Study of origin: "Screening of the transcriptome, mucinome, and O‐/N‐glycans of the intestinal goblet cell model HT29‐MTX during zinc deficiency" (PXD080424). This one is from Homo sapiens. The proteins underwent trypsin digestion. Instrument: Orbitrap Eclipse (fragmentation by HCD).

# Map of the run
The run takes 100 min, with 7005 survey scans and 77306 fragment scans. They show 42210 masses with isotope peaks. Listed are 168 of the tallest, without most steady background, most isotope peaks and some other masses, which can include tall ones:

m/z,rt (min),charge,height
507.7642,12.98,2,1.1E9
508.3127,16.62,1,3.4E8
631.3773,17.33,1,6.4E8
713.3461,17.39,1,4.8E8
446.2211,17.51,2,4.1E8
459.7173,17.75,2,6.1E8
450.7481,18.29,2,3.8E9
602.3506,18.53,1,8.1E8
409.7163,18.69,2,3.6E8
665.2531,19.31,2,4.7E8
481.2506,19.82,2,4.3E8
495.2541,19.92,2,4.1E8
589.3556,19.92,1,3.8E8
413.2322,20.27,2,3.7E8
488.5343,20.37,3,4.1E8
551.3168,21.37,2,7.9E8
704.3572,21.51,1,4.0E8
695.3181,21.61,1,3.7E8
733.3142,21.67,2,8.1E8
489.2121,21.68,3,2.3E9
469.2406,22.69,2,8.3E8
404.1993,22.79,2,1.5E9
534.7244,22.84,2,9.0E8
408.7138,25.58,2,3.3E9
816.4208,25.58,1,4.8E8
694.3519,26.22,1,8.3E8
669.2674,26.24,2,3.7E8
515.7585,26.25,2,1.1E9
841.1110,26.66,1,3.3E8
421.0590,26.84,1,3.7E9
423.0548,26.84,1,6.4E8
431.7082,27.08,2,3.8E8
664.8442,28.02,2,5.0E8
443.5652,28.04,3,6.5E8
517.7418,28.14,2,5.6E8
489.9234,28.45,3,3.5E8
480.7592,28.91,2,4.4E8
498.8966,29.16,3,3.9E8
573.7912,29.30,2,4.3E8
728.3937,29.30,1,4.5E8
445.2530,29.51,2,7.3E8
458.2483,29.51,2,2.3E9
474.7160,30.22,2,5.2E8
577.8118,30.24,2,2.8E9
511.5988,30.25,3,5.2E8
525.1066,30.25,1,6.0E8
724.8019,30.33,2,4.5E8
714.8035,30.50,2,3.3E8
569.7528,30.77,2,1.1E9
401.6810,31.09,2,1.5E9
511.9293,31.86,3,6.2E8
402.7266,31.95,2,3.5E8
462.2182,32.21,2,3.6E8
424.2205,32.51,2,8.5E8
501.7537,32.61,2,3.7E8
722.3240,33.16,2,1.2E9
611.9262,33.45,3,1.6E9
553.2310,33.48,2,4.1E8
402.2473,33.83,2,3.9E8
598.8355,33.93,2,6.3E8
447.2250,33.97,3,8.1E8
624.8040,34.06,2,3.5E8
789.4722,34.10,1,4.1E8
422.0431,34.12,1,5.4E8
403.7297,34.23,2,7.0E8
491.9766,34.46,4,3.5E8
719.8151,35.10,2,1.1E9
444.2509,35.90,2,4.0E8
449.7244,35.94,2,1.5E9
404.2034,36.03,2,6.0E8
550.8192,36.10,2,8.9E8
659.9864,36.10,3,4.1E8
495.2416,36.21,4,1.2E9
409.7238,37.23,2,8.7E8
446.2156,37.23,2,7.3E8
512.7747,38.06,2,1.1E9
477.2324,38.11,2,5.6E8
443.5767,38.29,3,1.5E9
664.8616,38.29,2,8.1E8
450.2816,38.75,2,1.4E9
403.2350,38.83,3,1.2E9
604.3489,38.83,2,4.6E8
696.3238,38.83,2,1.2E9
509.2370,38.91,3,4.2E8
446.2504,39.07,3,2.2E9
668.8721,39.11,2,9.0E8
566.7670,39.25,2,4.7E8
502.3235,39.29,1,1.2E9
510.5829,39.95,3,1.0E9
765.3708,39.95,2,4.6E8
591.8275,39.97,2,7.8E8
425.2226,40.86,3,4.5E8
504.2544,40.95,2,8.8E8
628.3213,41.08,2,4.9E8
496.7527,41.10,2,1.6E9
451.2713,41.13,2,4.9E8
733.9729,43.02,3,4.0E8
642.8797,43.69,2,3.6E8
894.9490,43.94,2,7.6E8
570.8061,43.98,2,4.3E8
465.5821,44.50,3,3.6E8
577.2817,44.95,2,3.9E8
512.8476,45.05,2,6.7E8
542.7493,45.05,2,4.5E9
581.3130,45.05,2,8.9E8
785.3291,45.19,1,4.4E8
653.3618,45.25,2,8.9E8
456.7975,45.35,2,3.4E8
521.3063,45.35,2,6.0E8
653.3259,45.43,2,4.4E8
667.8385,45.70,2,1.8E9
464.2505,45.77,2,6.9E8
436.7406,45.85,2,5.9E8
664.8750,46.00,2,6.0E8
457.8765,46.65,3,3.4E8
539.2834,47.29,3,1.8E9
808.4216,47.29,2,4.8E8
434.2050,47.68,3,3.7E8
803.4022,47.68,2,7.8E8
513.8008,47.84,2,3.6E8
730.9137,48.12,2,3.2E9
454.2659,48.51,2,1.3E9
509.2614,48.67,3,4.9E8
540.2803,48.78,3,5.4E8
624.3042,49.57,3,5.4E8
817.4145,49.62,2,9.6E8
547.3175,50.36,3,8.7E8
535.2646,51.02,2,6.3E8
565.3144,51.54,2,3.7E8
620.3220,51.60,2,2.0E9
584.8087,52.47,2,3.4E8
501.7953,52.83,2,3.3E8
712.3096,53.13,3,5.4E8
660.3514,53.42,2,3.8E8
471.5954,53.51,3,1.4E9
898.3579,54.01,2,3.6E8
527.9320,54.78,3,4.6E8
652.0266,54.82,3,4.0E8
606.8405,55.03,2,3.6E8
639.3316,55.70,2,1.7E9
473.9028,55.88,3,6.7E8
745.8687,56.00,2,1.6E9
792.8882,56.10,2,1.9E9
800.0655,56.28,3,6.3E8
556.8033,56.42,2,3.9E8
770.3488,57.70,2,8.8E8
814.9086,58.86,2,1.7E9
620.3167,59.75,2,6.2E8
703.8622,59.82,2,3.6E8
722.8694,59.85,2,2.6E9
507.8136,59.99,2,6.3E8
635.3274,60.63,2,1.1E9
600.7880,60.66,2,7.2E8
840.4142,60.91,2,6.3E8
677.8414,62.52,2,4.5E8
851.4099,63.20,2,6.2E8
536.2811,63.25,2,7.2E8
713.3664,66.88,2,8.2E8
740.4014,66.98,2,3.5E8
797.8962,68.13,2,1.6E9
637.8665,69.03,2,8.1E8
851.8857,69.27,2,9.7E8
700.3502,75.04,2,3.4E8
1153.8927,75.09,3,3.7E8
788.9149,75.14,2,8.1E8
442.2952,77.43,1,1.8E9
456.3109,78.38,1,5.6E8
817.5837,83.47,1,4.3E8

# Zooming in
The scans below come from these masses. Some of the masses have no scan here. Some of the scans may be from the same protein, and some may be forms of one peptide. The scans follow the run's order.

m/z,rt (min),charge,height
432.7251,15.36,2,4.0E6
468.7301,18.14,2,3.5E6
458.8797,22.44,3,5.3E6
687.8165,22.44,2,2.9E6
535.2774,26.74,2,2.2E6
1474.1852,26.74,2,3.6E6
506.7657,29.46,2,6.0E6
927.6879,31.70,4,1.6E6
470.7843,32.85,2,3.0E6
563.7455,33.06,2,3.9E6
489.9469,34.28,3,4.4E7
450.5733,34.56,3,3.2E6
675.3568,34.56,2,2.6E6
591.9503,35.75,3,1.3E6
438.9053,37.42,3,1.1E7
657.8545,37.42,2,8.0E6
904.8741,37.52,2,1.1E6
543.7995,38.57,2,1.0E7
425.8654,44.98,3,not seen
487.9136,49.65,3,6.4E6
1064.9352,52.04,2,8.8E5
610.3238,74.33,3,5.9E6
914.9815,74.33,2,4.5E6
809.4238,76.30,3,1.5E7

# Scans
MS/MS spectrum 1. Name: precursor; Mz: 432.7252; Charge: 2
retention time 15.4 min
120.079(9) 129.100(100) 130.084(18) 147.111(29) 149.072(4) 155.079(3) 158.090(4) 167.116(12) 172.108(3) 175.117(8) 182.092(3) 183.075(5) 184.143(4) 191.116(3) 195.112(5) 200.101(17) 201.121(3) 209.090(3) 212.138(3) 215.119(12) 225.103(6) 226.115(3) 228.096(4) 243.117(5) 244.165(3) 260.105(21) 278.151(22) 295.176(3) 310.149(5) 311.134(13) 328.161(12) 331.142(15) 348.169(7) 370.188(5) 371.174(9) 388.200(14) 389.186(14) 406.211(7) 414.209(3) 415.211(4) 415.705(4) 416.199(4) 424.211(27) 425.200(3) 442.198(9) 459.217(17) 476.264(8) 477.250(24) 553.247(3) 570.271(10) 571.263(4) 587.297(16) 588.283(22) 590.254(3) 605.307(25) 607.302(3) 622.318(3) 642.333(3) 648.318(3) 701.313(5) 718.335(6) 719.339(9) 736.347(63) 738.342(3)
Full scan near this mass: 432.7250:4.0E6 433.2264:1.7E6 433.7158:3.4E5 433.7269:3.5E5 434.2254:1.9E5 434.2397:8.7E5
Fragment assignments: 147.111 is y1+ +K; 278.151 is y2+ +M; 406.211 is y3+ +Q; 477.250 is y4+ +A; 605.307 is y5+ +Q; 736.347 is y6+ +M; 388.200 is b3+ +KMQ; 587.297 is b5+ +AQ; 718.335 is b6+ +M; 129.100 is y1-H2O+; 130.084 is y1-NH3+; 389.186 is y3-NH3+; 588.283 is y5-NH3+; 243.117 is b2-NH3+; 370.188 is b3-H2O+; 371.174 is b3-NH3+; 570.271 is b5-NH3+; 701.313 is b6-NH3+; 424.211 is precursor-NH3++; 172.108 is internal QA-CO; 200.101 is internal QA; 260.105 is internal MQ; 328.161 is internal QAQ; 331.142 is internal MQA
Best hit: KMQAQMK
Assignment confidence: very high
Also possible: none found
From: Myosin-14 (MYH14, Q7Z406)

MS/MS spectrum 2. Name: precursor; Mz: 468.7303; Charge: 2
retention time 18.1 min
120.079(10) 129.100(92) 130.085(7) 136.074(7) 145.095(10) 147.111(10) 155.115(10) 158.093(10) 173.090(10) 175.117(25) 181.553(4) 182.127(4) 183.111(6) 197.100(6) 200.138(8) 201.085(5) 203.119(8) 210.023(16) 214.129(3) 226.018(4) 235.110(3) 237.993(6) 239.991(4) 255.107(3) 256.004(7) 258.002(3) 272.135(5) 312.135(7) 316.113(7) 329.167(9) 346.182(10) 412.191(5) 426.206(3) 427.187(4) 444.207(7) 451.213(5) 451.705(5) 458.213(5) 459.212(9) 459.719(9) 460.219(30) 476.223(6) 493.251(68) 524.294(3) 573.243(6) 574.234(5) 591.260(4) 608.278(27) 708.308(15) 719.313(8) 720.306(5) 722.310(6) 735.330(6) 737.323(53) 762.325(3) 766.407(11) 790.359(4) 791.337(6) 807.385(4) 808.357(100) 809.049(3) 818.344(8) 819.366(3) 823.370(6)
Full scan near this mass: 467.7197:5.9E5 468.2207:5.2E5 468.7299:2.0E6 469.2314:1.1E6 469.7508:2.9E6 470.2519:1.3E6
Fragment assignments: 175.117 is y1+ +R; 346.182 is y3+ +GN; 493.251 is y4+ +F; 608.278 is y5+ +D; 737.323 is y6+ +E; 808.357 is y7+ +A; 200.138 is b2+ +KA; 444.207 is b4+ +ED; 158.093 is y1-NH3+; 272.135 is y2-NH3+; 476.223 is y4-NH3+; 719.313 is y6-H2O+; 791.337 is y7-NH3+; 182.127 is b2-H2O+; 183.111 is b2-NH3+; 427.187 is b4-NH3+; 459.719 is precursor-H2O++; 460.219 is precursor-NH3++; 173.090 is internal AE-CO; 201.085 is internal AE; 316.113 is internal AED; 120.079 is imm F
Best hit: KAEDFGNR
Assignment confidence: very high
Also possible: none found
From: Endoplasmic reticulum mannosyl-oligosaccharide 1,2-alpha-mannosidase (MAN1B1, Q9UKM7)

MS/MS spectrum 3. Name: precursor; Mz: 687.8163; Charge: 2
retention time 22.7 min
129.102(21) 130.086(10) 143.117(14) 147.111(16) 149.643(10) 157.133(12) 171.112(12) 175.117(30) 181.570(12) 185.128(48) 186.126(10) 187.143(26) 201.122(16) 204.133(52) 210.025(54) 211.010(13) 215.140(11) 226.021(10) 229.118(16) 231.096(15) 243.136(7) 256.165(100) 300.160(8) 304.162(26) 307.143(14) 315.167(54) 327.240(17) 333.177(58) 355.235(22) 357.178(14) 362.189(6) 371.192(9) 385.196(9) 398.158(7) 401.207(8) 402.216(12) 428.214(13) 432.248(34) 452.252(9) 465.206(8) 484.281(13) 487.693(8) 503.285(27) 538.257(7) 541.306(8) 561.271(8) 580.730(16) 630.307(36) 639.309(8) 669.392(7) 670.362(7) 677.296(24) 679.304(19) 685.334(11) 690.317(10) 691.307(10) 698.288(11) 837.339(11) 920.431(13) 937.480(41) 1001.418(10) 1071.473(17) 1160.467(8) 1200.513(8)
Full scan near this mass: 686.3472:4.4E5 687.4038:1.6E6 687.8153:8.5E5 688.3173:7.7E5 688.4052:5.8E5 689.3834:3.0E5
Fragment assignments: 175.117 is y1+ +R; 304.162 is y2+ +E; 561.271 is y5+ +AGE; 690.317 is y6+ +E; 630.307 is y11++; 229.118 is b2+ +DL; 357.178 is b3+ +Q; 685.334 is b6+ +GRD; 1071.473 is b10+; 1200.513 is b11+ +E; 1001.418 is y9-NH3+; 201.122 is a2+; 679.304 is precursor-NH3++
Best hit: DLQGRDEAGEER
Assignment confidence: very high
Also possible: none found
From: Myosin-14 (MYH14, Q7Z406)

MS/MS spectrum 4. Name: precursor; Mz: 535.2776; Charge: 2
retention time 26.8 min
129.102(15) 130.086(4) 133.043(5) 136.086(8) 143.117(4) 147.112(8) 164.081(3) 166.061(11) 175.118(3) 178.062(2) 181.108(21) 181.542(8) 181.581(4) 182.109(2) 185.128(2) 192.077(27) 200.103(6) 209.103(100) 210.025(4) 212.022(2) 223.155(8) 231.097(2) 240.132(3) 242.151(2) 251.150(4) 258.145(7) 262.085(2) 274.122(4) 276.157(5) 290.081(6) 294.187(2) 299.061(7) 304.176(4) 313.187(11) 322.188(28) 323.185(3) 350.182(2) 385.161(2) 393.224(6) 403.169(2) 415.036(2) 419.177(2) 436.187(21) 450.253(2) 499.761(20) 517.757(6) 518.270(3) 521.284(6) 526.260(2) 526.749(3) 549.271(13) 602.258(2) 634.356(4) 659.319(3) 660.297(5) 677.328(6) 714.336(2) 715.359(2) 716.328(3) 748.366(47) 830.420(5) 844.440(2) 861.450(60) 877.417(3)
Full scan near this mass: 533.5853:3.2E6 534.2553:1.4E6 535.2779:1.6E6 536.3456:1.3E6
Fragment assignments: 147.112 is y1+ +K; 276.157 is y2+ +E; 436.187 is y3+ +C(+57.02); 549.271 is y4+ +L; 677.328 is y5+ +Q; 748.366 is y6+ +A; 861.450 is y7+ +I; 499.761 is y8++ +H; 209.103 is b2+ +AH; 322.188 is b3+ +I; 393.224 is b4+ +A; 521.284 is b5+ +Q; 129.102 is y1-H2O+; 130.086 is y1-NH3+; 258.145 is y2-H2O+; 659.319 is y5-H2O+; 660.297 is y5-NH3+; 304.176 is b3-H2O+; 181.108 is a2+; 185.128 is internal IA; 200.103 is internal AQ; 223.155 is internal HI-CO; 242.151 is internal QL; 251.150 is internal HI; 262.085 is internal C(+57.02)E-CO; 274.122 is internal LC(+57.02); 290.081 is internal C(+57.02)E; 313.187 is internal IAQ; 133.043 is imm C(cam); 182.109 is a2+ M+1
Best hit: AHIAQLC(+57.02)EK
Assignment confidence: very high
Also possible: none found
From: Clathrin heavy chain 1 (CLTC, Q00610) (or a close relative)

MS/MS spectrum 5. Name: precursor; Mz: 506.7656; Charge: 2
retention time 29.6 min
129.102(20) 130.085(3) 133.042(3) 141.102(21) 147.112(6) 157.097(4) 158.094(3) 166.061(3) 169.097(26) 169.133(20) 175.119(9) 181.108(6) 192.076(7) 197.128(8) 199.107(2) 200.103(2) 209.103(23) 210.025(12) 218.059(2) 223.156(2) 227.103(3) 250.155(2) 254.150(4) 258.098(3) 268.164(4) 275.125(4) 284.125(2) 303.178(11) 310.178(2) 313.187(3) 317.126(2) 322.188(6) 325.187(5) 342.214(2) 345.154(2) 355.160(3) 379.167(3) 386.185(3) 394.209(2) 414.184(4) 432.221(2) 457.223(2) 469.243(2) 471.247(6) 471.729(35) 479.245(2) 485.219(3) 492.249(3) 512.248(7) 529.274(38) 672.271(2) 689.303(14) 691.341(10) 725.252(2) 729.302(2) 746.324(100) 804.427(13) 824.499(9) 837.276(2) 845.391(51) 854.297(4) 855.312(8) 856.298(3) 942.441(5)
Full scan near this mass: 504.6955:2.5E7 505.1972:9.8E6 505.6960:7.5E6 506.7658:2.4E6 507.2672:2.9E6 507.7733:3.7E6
Relative to scan 4, the neutral mass is about 57.02 Da lighter. Recurring here: scan 4's b2+, b3+ and y1+. Moved by the same mass, divided by the ion's charge: that scan's y3+ to 379.167, y4+ to 492.249, y6+ to 691.341, y7+ to 804.427, y8++ to 471.247.
Fragment assignments: 147.112 is y1+ +K; 379.167 is y3+ +CE; 492.249 is y4+ +L; 691.341 is y6+ +AQ; 804.427 is y7+ +I; 471.247 is y8++ +H; 209.103 is b2+ +AH; 322.188 is b3+ +I; 129.102 is y1-H2O+; 130.085 is y1-NH3+; 394.209 is y7-NH3++; 181.108 is a2+
Best hit: AHIAQLCEK
Assignment confidence: high
Also possible: none found
From: Clathrin heavy chain 1 (CLTC, Q00610) (or a close relative)

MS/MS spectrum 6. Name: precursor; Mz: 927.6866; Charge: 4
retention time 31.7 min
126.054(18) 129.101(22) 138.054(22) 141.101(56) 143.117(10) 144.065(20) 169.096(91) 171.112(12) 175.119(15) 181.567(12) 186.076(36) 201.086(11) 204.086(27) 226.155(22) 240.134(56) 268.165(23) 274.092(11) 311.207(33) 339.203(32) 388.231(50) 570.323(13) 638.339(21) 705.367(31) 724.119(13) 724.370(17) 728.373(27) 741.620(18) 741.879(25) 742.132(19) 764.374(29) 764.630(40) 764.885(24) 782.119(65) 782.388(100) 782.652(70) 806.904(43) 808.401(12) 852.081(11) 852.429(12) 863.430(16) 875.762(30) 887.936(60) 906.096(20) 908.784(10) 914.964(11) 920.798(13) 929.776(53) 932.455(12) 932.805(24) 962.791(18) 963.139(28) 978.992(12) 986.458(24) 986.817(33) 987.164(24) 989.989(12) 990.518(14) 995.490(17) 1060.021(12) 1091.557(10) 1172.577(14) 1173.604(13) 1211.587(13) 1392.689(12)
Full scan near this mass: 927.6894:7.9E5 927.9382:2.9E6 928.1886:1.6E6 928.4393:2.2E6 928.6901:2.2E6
Fragment assignments: no assignments
Best hit: unassigned

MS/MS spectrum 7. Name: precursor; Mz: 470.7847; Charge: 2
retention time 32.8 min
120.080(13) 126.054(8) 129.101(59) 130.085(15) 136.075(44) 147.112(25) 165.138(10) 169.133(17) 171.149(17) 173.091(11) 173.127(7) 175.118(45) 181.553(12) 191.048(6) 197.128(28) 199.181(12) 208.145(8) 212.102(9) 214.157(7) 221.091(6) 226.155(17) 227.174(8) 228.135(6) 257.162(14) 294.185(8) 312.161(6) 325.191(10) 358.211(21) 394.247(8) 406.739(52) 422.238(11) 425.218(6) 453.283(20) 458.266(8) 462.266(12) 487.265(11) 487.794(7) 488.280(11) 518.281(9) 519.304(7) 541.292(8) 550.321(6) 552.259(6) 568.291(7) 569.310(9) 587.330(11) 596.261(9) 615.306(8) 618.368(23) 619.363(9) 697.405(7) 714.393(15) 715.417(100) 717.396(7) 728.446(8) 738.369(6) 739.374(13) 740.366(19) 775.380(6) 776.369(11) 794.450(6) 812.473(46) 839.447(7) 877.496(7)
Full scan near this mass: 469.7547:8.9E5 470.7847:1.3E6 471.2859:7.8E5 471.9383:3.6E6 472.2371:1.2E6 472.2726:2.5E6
Fragment assignments: 147.112 is y1+ +K; 294.185 is y2+ +F; 618.368 is y5+ +PNL; 715.417 is y6+ +P; 358.211 is y6++; 812.473 is y7+ +P; 406.739 is y7++; 226.155 is b2+ +KP; 794.450 is b7+; 129.101 is y1-H2O+; 130.085 is y1-NH3+; 208.145 is b2-H2O+; 462.266 is precursor-NH3++; 325.191 is internal PNL; 569.310 is internal PPNLF; 120.080 is imm F
Best hit: KPPPNLFK
Assignment confidence: very high
Also possible: none found
From: Calpain-2 catalytic subunit (CAPN2, P17655)

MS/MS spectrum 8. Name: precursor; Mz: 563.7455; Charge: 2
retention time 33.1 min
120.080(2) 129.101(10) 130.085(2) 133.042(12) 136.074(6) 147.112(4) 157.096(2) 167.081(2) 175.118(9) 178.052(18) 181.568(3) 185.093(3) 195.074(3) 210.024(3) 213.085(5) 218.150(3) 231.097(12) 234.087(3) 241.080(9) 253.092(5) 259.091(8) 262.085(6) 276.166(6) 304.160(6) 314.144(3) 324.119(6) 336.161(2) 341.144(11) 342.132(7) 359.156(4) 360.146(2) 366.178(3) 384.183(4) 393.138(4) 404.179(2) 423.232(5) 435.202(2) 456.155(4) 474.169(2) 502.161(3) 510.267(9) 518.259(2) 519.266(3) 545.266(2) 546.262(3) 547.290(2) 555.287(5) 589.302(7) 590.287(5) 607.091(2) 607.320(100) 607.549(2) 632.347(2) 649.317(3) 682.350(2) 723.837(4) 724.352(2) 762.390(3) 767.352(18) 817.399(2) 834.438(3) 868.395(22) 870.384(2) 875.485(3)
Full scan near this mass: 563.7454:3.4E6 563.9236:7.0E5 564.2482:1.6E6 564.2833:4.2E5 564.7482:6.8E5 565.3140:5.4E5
Fragment assignments: 175.118 is y1+ +R; 276.166 is y2+ +T; 423.232 is y3+ +F; 510.267 is y4+ +S; 607.320 is y5+ +P; 304.160 is y5++; 767.352 is y6+ +C(+57.02); 384.183 is y6++; 868.395 is y7+ +T; 259.091 is b2+ +EE; 360.146 is b3+ +T; 589.302 is y5-H2O+; 590.287 is y5-NH3+; 241.080 is b2-H2O+; 342.132 is b3-H2O+; 502.161 is b4-H2O+; 231.097 is a2+; 157.096 is internal PS-CO; 167.081 is internal PS-H2O; 185.093 is internal PS; 262.085 is internal TC(+57.02); 120.080 is imm F; 133.042 is imm C(cam)
Best hit: EETC(+57.02)PSFTR
Assignment confidence: very high
Also possible: none found
From: Lipase member H (LIPH, Q8WWY8)

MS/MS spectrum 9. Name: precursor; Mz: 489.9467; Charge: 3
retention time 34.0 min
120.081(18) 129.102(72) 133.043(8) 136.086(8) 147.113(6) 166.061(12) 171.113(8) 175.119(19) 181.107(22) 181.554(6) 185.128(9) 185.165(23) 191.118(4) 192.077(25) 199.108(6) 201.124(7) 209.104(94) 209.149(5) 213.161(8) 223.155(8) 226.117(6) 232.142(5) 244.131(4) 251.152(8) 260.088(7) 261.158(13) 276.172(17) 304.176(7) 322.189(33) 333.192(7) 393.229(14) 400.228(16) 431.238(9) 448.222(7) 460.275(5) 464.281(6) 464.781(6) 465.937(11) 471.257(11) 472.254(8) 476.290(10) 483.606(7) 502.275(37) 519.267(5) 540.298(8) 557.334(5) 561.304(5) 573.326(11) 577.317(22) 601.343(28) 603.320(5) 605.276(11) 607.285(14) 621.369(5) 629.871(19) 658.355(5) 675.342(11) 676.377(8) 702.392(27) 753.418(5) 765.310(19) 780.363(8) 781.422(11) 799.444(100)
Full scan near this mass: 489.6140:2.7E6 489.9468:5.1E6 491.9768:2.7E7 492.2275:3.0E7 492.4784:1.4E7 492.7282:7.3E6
Fragment assignments: no assignments
Best hit: unknown

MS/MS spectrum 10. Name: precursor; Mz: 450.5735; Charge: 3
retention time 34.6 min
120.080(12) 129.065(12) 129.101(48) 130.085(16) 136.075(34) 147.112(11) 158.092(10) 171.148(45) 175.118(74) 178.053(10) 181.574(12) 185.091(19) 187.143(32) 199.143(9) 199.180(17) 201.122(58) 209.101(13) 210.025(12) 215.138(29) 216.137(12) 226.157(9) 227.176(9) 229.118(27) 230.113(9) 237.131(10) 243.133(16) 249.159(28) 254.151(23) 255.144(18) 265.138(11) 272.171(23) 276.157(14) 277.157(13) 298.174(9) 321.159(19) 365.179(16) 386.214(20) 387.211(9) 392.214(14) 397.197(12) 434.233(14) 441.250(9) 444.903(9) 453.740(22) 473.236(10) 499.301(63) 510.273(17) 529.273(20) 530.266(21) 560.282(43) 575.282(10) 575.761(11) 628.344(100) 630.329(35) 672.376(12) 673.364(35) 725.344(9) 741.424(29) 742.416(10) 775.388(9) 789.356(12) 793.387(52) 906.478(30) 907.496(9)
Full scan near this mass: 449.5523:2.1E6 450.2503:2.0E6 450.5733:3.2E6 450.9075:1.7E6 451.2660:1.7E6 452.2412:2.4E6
Fragment assignments: 147.112 is y1+ +K; 392.214 is y4+ +ASS; 529.273 is y5+ +H; 265.138 is y5++; 630.329 is y6+ +T; 793.387 is y7+ +Y; 397.197 is y7++; 906.478 is y8+ +I; 453.740 is y8++; 510.273 is y9++ +L; 129.065 is b2+ +GA; 230.113 is b3+ +T; 129.101 is y1-H2O+; 130.085 is y1-NH3+; 216.137 is y2-H2O+; 775.388 is y7-H2O+; 444.903 is precursor-NH3+++; 136.075 is imm Y
Best hit: GATTLIYTHASSK
Assignment confidence: very high
Also possible: none found
From: Lipase member H (LIPH, Q8WWY8)
Probably mixed in: GTIEINPR, charge 2, m/z 450.25; its peaks: 175.118 is y1+; 272.171 is y2+; 386.214 is y3+; 499.301 is y4+; 628.344 is y5+; 741.424 is y6+

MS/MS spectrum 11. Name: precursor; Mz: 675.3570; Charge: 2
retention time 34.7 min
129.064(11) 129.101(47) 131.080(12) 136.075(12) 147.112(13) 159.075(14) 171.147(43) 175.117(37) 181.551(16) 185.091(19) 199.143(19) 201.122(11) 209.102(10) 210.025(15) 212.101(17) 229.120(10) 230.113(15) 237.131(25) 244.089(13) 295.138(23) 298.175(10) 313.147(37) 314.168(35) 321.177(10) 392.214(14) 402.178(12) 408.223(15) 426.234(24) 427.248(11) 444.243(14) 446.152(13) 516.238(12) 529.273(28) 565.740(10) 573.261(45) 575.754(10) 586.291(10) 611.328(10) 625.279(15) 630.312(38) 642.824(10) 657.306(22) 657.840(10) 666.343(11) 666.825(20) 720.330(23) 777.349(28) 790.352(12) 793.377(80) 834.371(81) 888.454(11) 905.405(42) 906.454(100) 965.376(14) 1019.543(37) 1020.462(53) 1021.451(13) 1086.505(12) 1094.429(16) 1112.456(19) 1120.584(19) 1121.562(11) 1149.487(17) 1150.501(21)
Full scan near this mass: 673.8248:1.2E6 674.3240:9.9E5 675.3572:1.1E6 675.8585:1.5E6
Same neutral mass as scan 10, in a different charge state and at about the same time. Shared peaks include that scan's b2+, b3+, y1+, y4+, y5+ and y7+.
Fragment assignments: 147.112 is y1+ +K; 321.177 is y3+ +SS; 392.214 is y4+ +A; 529.273 is y5+ +H; 630.312 is y6+ +T; 793.377 is y7+ +Y; 906.454 is y8+ +I; 1019.543 is y9+ +L; 1120.584 is y10+ +T; 611.328 is y11++ +T; 129.064 is b2+ +GA; 230.113 is b3+ +T; 444.243 is b5+ +TL; 129.101 is y1-H2O+; 888.454 is y8-H2O+; 212.101 is b3-H2O+; 313.147 is b4-H2O+; 426.234 is b5-H2O+; 666.343 is precursor-H2O++; 402.178 is internal YTH; 136.075 is imm Y
Best hit: GATTLIYTHASSK
Assignment confidence: very high
Also possible: none found
From: Lipase member H (LIPH, Q8WWY8)
Probably mixed in: DSQDAGGFGPEDR, charge 2, m/z 675.78; its peaks: 175.117 is y1+; 446.152 is b4+; 516.238 is y4+; 573.261 is y5+; 720.330 is y6+; 777.349 is y7+; 834.371 is y8+; 905.405 is y9+

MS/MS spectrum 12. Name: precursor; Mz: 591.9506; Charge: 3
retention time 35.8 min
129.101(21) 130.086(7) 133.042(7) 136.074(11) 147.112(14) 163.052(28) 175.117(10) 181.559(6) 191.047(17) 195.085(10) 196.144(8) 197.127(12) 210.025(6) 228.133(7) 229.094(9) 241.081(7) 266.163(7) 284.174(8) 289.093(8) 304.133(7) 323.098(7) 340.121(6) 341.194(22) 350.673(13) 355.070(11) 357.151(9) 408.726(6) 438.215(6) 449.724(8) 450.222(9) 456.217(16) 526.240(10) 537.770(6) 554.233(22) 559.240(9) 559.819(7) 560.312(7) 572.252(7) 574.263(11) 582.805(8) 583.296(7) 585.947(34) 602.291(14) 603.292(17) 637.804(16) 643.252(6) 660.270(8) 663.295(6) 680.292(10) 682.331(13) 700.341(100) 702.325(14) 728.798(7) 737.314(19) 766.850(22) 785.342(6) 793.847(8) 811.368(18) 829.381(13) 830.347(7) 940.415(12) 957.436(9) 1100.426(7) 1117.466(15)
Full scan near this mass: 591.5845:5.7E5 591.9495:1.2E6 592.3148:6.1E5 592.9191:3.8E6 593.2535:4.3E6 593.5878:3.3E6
Fragment assignments: 175.117 is y1+ +R; 408.726 is y8++; 537.770 is y10++ +EE; 602.291 is y11++ +E; 637.804 is y12++ +A; 702.325 is y13++ +E; 766.850 is y14++ +E; 663.295 is b12-H2O++; 585.947 is precursor-H2O+++
Best hit: QLEEAEEEASRAQAGR
Assignment confidence: high
Also possible: none found
From: Myosin-14 (MYH14, Q7Z406)

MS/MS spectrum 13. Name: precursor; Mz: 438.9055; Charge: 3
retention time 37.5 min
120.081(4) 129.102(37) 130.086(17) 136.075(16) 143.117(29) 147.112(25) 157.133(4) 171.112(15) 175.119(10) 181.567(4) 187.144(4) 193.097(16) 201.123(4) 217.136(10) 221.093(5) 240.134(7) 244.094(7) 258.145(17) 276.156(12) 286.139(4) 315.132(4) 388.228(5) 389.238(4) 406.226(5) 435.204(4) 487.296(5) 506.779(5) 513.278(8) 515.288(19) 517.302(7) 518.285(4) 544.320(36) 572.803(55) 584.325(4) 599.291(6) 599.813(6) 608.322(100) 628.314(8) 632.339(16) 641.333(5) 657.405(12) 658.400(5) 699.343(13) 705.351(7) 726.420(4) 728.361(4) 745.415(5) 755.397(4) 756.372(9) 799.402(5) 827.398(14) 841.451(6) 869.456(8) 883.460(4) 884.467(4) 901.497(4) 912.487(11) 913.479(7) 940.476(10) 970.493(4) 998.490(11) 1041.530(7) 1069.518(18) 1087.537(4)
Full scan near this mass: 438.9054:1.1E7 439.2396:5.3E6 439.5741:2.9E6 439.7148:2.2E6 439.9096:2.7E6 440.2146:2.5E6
Fragment assignments: 147.112 is y1+ +K; 276.156 is y2+ +E; 389.238 is y3+ +L; 517.302 is y4+ +Q; 901.497 is y7+ +LRD; 515.288 is y8++ +Q; 572.803 is y9++ +D; 608.322 is y10++ +A; 171.112 is b2+ +VA; 286.139 is b3+ +D; 129.102 is y1-H2O+; 130.086 is y1-NH3+; 884.467 is y7-NH3+; 506.779 is y8-NH3++; 599.813 is y10-NH3++; 143.117 is a2+; 258.145 is a3+; 244.094 is internal DQ; 315.132 is internal ADQ; 513.278 is internal DQLR
Best hit: VADQLRDQLEK
Assignment confidence: very high
Also possible: none found
From: Myosin-14 (MYH14, Q7Z406)

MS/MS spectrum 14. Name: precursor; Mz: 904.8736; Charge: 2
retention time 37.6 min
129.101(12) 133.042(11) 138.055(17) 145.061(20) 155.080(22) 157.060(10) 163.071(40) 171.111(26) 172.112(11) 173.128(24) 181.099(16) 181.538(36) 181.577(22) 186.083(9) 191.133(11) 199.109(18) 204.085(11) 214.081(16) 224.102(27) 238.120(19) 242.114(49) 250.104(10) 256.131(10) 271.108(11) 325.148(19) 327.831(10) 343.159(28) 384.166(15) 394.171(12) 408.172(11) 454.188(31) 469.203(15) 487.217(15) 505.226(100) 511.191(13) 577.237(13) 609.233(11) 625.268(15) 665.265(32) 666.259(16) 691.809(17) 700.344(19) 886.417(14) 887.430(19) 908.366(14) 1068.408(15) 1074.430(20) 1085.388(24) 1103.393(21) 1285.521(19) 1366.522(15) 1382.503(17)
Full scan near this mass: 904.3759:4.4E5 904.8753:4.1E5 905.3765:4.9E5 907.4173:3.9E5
Fragment assignments: 163.071 is y2+ +SG; 250.104 is y3+ +S; 408.172 is y5+ +TG; 505.226 is y6+ +P; 665.265 is y7+ +C(+57.02); 1366.522 is y15+; 145.061 is y2-H2O+; 487.217 is y6-H2O+; 1285.521 is b14-H2O+; 173.128 is a2+; 224.102 is internal PGS-H2O; 238.120 is internal PTG-H2O; 242.114 is internal PGS; 256.131 is internal PTG; 343.159 is internal PTGS; 133.042 is imm C(cam)
Best hit: SLPGSPDGNGSSSC(+57.02)PTGSSG picked at isotope +1
Assignment confidence: high
Also possible: none found
From: Insulin-like growth factor-binding protein 6 (IGFBP6, P24592)

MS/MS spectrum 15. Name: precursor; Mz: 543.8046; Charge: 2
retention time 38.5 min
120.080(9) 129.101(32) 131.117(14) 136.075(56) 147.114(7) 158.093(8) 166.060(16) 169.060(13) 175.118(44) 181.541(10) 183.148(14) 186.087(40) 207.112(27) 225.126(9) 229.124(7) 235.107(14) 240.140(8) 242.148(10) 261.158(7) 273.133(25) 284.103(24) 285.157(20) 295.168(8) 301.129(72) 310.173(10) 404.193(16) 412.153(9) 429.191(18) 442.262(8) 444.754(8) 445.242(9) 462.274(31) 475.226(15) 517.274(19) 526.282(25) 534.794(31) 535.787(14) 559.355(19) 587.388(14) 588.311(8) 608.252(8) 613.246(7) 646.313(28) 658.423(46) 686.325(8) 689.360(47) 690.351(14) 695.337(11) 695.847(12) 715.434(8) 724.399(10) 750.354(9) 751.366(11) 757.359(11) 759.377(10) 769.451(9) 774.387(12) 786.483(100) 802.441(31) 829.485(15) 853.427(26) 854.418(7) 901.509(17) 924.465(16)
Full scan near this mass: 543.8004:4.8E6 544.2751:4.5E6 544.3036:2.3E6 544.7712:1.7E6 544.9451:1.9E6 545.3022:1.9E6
Fragment assignments: 175.118 is y1+ +R; 559.355 is y5+; 658.423 is y6+ +V; 786.483 is y7+ +Q; 462.274 is y8++ +H; 301.129 is b2+ +YH; 429.191 is b3+ +Q; 158.093 is y1-NH3+; 769.451 is y7-NH3+; 273.133 is a2+; 534.794 is precursor-H2O++; 136.075 is imm Y
Best hit: YHQVSLLAR
Assignment confidence: very high
Also possible: none found
From: Lipase member H (LIPH, Q8WWY8)

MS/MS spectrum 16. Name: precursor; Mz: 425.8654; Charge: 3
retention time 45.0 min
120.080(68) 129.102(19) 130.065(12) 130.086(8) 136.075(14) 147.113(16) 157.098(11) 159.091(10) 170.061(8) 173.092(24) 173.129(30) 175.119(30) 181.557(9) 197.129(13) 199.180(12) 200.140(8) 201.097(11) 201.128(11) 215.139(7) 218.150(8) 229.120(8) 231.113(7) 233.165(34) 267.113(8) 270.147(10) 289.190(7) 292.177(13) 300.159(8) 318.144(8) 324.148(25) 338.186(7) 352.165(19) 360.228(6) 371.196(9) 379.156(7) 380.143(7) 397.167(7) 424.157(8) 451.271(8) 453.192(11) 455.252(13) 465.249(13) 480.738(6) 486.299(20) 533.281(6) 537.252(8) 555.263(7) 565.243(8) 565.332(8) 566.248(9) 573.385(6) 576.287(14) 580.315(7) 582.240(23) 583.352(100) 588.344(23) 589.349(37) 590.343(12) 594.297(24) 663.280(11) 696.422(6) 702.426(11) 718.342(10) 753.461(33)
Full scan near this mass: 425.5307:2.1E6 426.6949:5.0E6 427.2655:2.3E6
Fragment assignments: 147.113 is y1+ +K; 324.148 is y5++; 718.342 is y6+ +A; 129.102 is y1-H2O+; 130.086 is y1-NH3+
Best hit: QQEATAEQENK
Assignment confidence: moderate
Also possible: none found
From: Trichoplein keratin filament-binding protein (TCHP, Q9BT92), if the peptide is right

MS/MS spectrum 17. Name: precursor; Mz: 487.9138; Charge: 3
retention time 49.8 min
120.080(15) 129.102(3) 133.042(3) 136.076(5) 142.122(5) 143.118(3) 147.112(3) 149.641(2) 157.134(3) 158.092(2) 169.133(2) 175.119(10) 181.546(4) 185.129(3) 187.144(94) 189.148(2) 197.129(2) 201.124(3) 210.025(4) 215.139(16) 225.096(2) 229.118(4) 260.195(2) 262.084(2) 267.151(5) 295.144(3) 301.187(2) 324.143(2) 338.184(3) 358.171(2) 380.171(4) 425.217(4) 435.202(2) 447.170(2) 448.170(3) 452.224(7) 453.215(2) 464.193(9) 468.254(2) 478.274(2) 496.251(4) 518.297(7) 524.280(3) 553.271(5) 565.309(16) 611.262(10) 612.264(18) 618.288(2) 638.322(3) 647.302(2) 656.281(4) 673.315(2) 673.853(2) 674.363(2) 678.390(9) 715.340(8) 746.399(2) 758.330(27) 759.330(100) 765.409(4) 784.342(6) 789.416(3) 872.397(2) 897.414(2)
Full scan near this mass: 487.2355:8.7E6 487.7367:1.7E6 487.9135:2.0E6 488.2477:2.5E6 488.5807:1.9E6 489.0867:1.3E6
Fragment assignments: 175.119 is y1+ +R; 338.184 is y2+ +Y; 452.224 is y3+ +N; 565.309 is y4+ +I; 678.390 is y5+ +I; 225.096 is b2+ +HS; 425.217 is b4+ +SL; 496.251 is b5+ +A; 553.271 is b6+ +G; 656.281 is b7+ +C; 784.342 is b8+ +Q; 897.414 is b9+ +I; 158.092 is y1-NH3+; 435.202 is y3-NH3+; 789.416 is y6-NH3+; 468.254 is a5+; 136.076 is imm Y
Best hit: HSSLAGCQIINYR
Assignment confidence: very high
Also possible: none found
From: Clathrin heavy chain 1 (CLTC, Q00610)

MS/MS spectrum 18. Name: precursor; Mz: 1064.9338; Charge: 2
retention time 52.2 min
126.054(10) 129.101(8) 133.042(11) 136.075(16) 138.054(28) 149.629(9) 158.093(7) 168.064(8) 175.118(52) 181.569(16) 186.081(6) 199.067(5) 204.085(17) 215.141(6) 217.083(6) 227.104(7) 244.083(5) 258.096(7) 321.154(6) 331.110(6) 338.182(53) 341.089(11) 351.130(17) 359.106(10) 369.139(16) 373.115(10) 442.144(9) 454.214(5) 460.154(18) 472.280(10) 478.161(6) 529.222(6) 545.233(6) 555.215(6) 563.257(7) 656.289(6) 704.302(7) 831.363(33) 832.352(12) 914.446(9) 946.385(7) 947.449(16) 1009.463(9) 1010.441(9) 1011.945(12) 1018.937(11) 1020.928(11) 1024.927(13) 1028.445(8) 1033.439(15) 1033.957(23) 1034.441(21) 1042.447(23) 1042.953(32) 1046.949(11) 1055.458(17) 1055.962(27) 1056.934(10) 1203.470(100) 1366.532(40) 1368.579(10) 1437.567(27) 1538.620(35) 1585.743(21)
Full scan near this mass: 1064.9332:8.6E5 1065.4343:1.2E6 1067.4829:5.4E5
Fragment assignments: 175.118 is y1+ +R; 338.182 is y2+ +Y; 831.363 is y6+; 946.385 is y7+ +D; 1203.470 is y9+ +PC(+57.02); 1366.532 is y10+ +Y; 1437.567 is y11+ +A; 1538.620 is y12+ +T; 217.083 is b2+ +ES; 478.161 is b4+ +C(+57.02)T; 158.093 is y1-NH3+; 321.154 is y2-NH3+; 563.257 is y4-H2O+; 359.106 is b3-H2O+; 460.154 is b4-H2O+; 373.115 is internal PC(+57.02)D; 133.042 is imm C(cam); 136.075 is imm Y
Best hit: ESC(+57.02)TITAYPC(+57.02)DSYQDYR
Assignment confidence: very high
Also possible: none found
From: Lipase member H (LIPH, Q8WWY8)

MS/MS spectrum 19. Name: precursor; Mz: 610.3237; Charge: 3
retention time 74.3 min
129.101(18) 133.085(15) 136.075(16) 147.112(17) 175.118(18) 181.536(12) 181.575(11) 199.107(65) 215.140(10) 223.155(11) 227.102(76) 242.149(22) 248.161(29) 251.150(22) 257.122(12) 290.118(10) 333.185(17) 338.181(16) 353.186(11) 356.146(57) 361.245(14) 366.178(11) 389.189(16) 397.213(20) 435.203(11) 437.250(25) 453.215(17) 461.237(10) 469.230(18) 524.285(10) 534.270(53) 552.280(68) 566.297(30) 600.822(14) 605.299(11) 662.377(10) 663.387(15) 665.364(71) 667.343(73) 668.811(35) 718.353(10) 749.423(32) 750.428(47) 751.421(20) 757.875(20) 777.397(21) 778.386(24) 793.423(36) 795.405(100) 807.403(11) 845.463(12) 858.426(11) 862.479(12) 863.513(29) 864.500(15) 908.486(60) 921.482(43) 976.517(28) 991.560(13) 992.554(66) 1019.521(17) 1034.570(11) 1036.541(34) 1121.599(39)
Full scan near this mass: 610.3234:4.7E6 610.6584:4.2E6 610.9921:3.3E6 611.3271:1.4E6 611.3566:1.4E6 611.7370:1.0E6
Fragment assignments: 175.118 is y1+ +R; 338.181 is y2+ +Y; 437.250 is y3+ +V; 566.297 is y4+ +E; 667.343 is y5+ +T; 795.405 is y6+ +Q; 908.486 is y7+ +L; 1036.541 is y8+ +Q; 251.150 is b2+ +HL; 366.178 is b3+ +D; 453.215 is b4+ +S; 552.280 is b5+ +V; 665.364 is b6+ +L; 333.185 is b6++; 793.423 is b7+ +Q; 397.213 is b7++; 921.482 is b8+ +Q; 461.237 is b8++; 1034.570 is b9+ +L; 777.397 is y6-H2O+; 778.386 is y6-NH3+; 1019.521 is y8-NH3+; 435.203 is b4-H2O+; 534.270 is b5-H2O+; 223.155 is a2+; 524.285 is a5+; 242.149 is internal LQ; 136.075 is imm Y
Best hit: HLDSVLQQLQTEVYR
Assignment confidence: very high
Also possible: none found
From: Insulin-like growth factor-binding protein 6 (IGFBP6, P24592)

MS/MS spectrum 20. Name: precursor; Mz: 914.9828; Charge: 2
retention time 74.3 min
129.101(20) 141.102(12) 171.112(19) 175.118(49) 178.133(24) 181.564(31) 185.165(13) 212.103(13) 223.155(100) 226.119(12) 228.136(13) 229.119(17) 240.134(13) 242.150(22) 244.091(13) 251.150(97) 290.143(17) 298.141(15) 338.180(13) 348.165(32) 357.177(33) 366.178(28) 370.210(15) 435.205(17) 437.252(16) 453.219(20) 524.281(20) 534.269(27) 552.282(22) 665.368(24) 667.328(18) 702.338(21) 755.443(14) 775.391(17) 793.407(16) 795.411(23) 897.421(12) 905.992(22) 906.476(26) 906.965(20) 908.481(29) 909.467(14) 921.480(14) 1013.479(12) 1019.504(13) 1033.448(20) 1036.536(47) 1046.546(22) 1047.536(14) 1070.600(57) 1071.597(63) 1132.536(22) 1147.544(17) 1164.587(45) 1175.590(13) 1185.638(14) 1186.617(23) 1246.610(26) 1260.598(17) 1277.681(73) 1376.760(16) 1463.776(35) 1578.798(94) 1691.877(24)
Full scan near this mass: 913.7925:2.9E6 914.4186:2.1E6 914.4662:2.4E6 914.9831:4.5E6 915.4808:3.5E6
The same neutral mass as scan 19, at another charge and at about the same time. Recurring here: scan 19's b8+, y1+, y2+, y3+, y5+, y6+, y7+ and y8+.
Fragment assignments: 175.118 is y1+ +R; 338.180 is y2+ +Y; 437.252 is y3+ +V; 667.328 is y5+ +TE; 795.411 is y6+ +Q; 908.481 is y7+ +L; 1036.536 is y8+ +Q; 1164.587 is y9+ +Q; 1277.681 is y10+ +L; 1376.760 is y11+ +V; 1463.776 is y12+ +S; 1578.798 is y13+ +D; 1691.877 is y14+ +L; 251.150 is b2+ +HL; 366.178 is b3+ +D; 552.282 is b5+ +SV; 665.368 is b6+ +L; 793.407 is b7+ +Q; 921.480 is b8+ +Q; 1019.504 is y8-NH3+; 348.165 is b3-H2O+; 435.205 is b4-H2O+; 534.269 is b5-H2O+; 223.155 is a2+; 524.281 is a5+; 905.992 is precursor-H2O++; 906.476 is precursor-NH3++; 229.119 is internal LD; 242.150 is internal LQ; 370.210 is internal LQQ
Best hit: HLDSVLQQLQTEVYR
Assignment confidence: very high
Also possible: none found
From: Insulin-like growth factor-binding protein 6 (IGFBP6, P24592)
Probably mixed in: GVAEGEVDPAFGPLEALR, charge 2, m/z 913.97; its peaks: 228.136 is b3+; 357.177 is b4+; 755.443 is y7+; 1070.600 is y10+

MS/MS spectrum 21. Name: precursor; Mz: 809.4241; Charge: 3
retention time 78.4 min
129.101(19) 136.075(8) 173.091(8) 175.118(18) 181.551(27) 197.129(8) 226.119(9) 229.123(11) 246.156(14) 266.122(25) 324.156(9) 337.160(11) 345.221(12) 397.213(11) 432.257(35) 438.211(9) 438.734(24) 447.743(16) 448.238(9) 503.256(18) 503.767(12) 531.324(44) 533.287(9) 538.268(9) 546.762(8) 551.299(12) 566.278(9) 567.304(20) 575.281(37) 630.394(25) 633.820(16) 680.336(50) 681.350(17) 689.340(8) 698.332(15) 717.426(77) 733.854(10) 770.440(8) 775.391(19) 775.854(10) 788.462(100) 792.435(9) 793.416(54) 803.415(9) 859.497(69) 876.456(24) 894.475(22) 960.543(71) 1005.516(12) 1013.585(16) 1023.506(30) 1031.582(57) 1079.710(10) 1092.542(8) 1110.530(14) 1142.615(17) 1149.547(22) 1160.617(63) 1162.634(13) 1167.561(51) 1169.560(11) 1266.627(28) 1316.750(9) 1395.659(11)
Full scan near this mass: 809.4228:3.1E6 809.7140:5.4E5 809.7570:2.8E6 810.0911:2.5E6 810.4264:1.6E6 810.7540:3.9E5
Fragment assignments: 175.118 is y1+ +R; 1092.542 is b10+; 689.340 is b12++ +ER; 1005.516 is b17++; 1031.582 is y8-H2O+; 680.336 is b12-H2O++; 803.415 is precursor-H2O+++
Best hit: LAAAFEFLDNEREFISRELR
Assignment confidence: low
Also possible: none found

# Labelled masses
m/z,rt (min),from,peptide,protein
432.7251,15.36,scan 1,KMQAQMK,MYH14
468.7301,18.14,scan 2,KAEDFGNR,MAN1B1
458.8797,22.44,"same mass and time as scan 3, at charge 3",DLQGRDEAGEER,MYH14
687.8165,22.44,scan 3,DLQGRDEAGEER,MYH14
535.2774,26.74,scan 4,AHIAQLC(+57.02)EK,CLTC (or a close relative)
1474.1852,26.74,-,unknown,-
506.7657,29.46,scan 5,AHIAQLCEK,CLTC (or a close relative)
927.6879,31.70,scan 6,unknown,-
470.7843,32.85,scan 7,KPPPNLFK,CAPN2
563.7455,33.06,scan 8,EETC(+57.02)PSFTR,LIPH
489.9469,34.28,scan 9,unknown,-
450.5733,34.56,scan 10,GATTLIYTHASSK,LIPH
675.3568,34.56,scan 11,GATTLIYTHASSK,LIPH
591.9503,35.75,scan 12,QLEEAEEEASRAQAGR,MYH14
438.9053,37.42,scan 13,VADQLRDQLEK,MYH14
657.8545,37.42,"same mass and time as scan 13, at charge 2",VADQLRDQLEK,MYH14
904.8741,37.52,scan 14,SLPGSPDGNGSSSC(+57.02)PTGSSG picked at isotope +1,IGFBP6
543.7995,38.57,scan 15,YHQVSLLAR,LIPH
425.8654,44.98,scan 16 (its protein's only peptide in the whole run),QQEATAEQENK (uncertain),"TCHP, if the peptide is right (rests on one peptide)"
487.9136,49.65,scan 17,HSSLAGCQIINYR,CLTC
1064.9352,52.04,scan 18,ESC(+57.02)TITAYPC(+57.02)DSYQDYR,LIPH
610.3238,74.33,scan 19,HLDSVLQQLQTEVYR,IGFBP6
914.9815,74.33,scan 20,HLDSVLQQLQTEVYR,IGFBP6
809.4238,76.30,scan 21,LAAAFEFLDNEREFISRELR (only a guess),-

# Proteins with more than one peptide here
- Scans 1, 3, 12 and 13: 4 peptides of Myosin-14 (MYH14, Q7Z406). These scans cover residues 1596-1607, 1666-1672, 1881-1891 and 1902-1917 of its 1995 residues.
- Scans 4, 5 and 17: 2 peptides of Clathrin heavy chain 1 (CLTC, Q00610). These scans cover residues 145-157 and 611-619 of its 1675 residues. 1 of the peptides could also come from a close relative.
- Scans 8, 10, 11, 15 and 18: 4 peptides of Lipase member H (LIPH, Q8WWY8). These scans cover residues 19-27, 111-123, 261-277 and 373-381 of its 451 residues.
- Scans 14, 19 and 20: 2 peptides of Insulin-like growth factor-binding protein 6 (IGFBP6, P24592). These scans cover residues 166-180 and 221-240 of its 240 residues.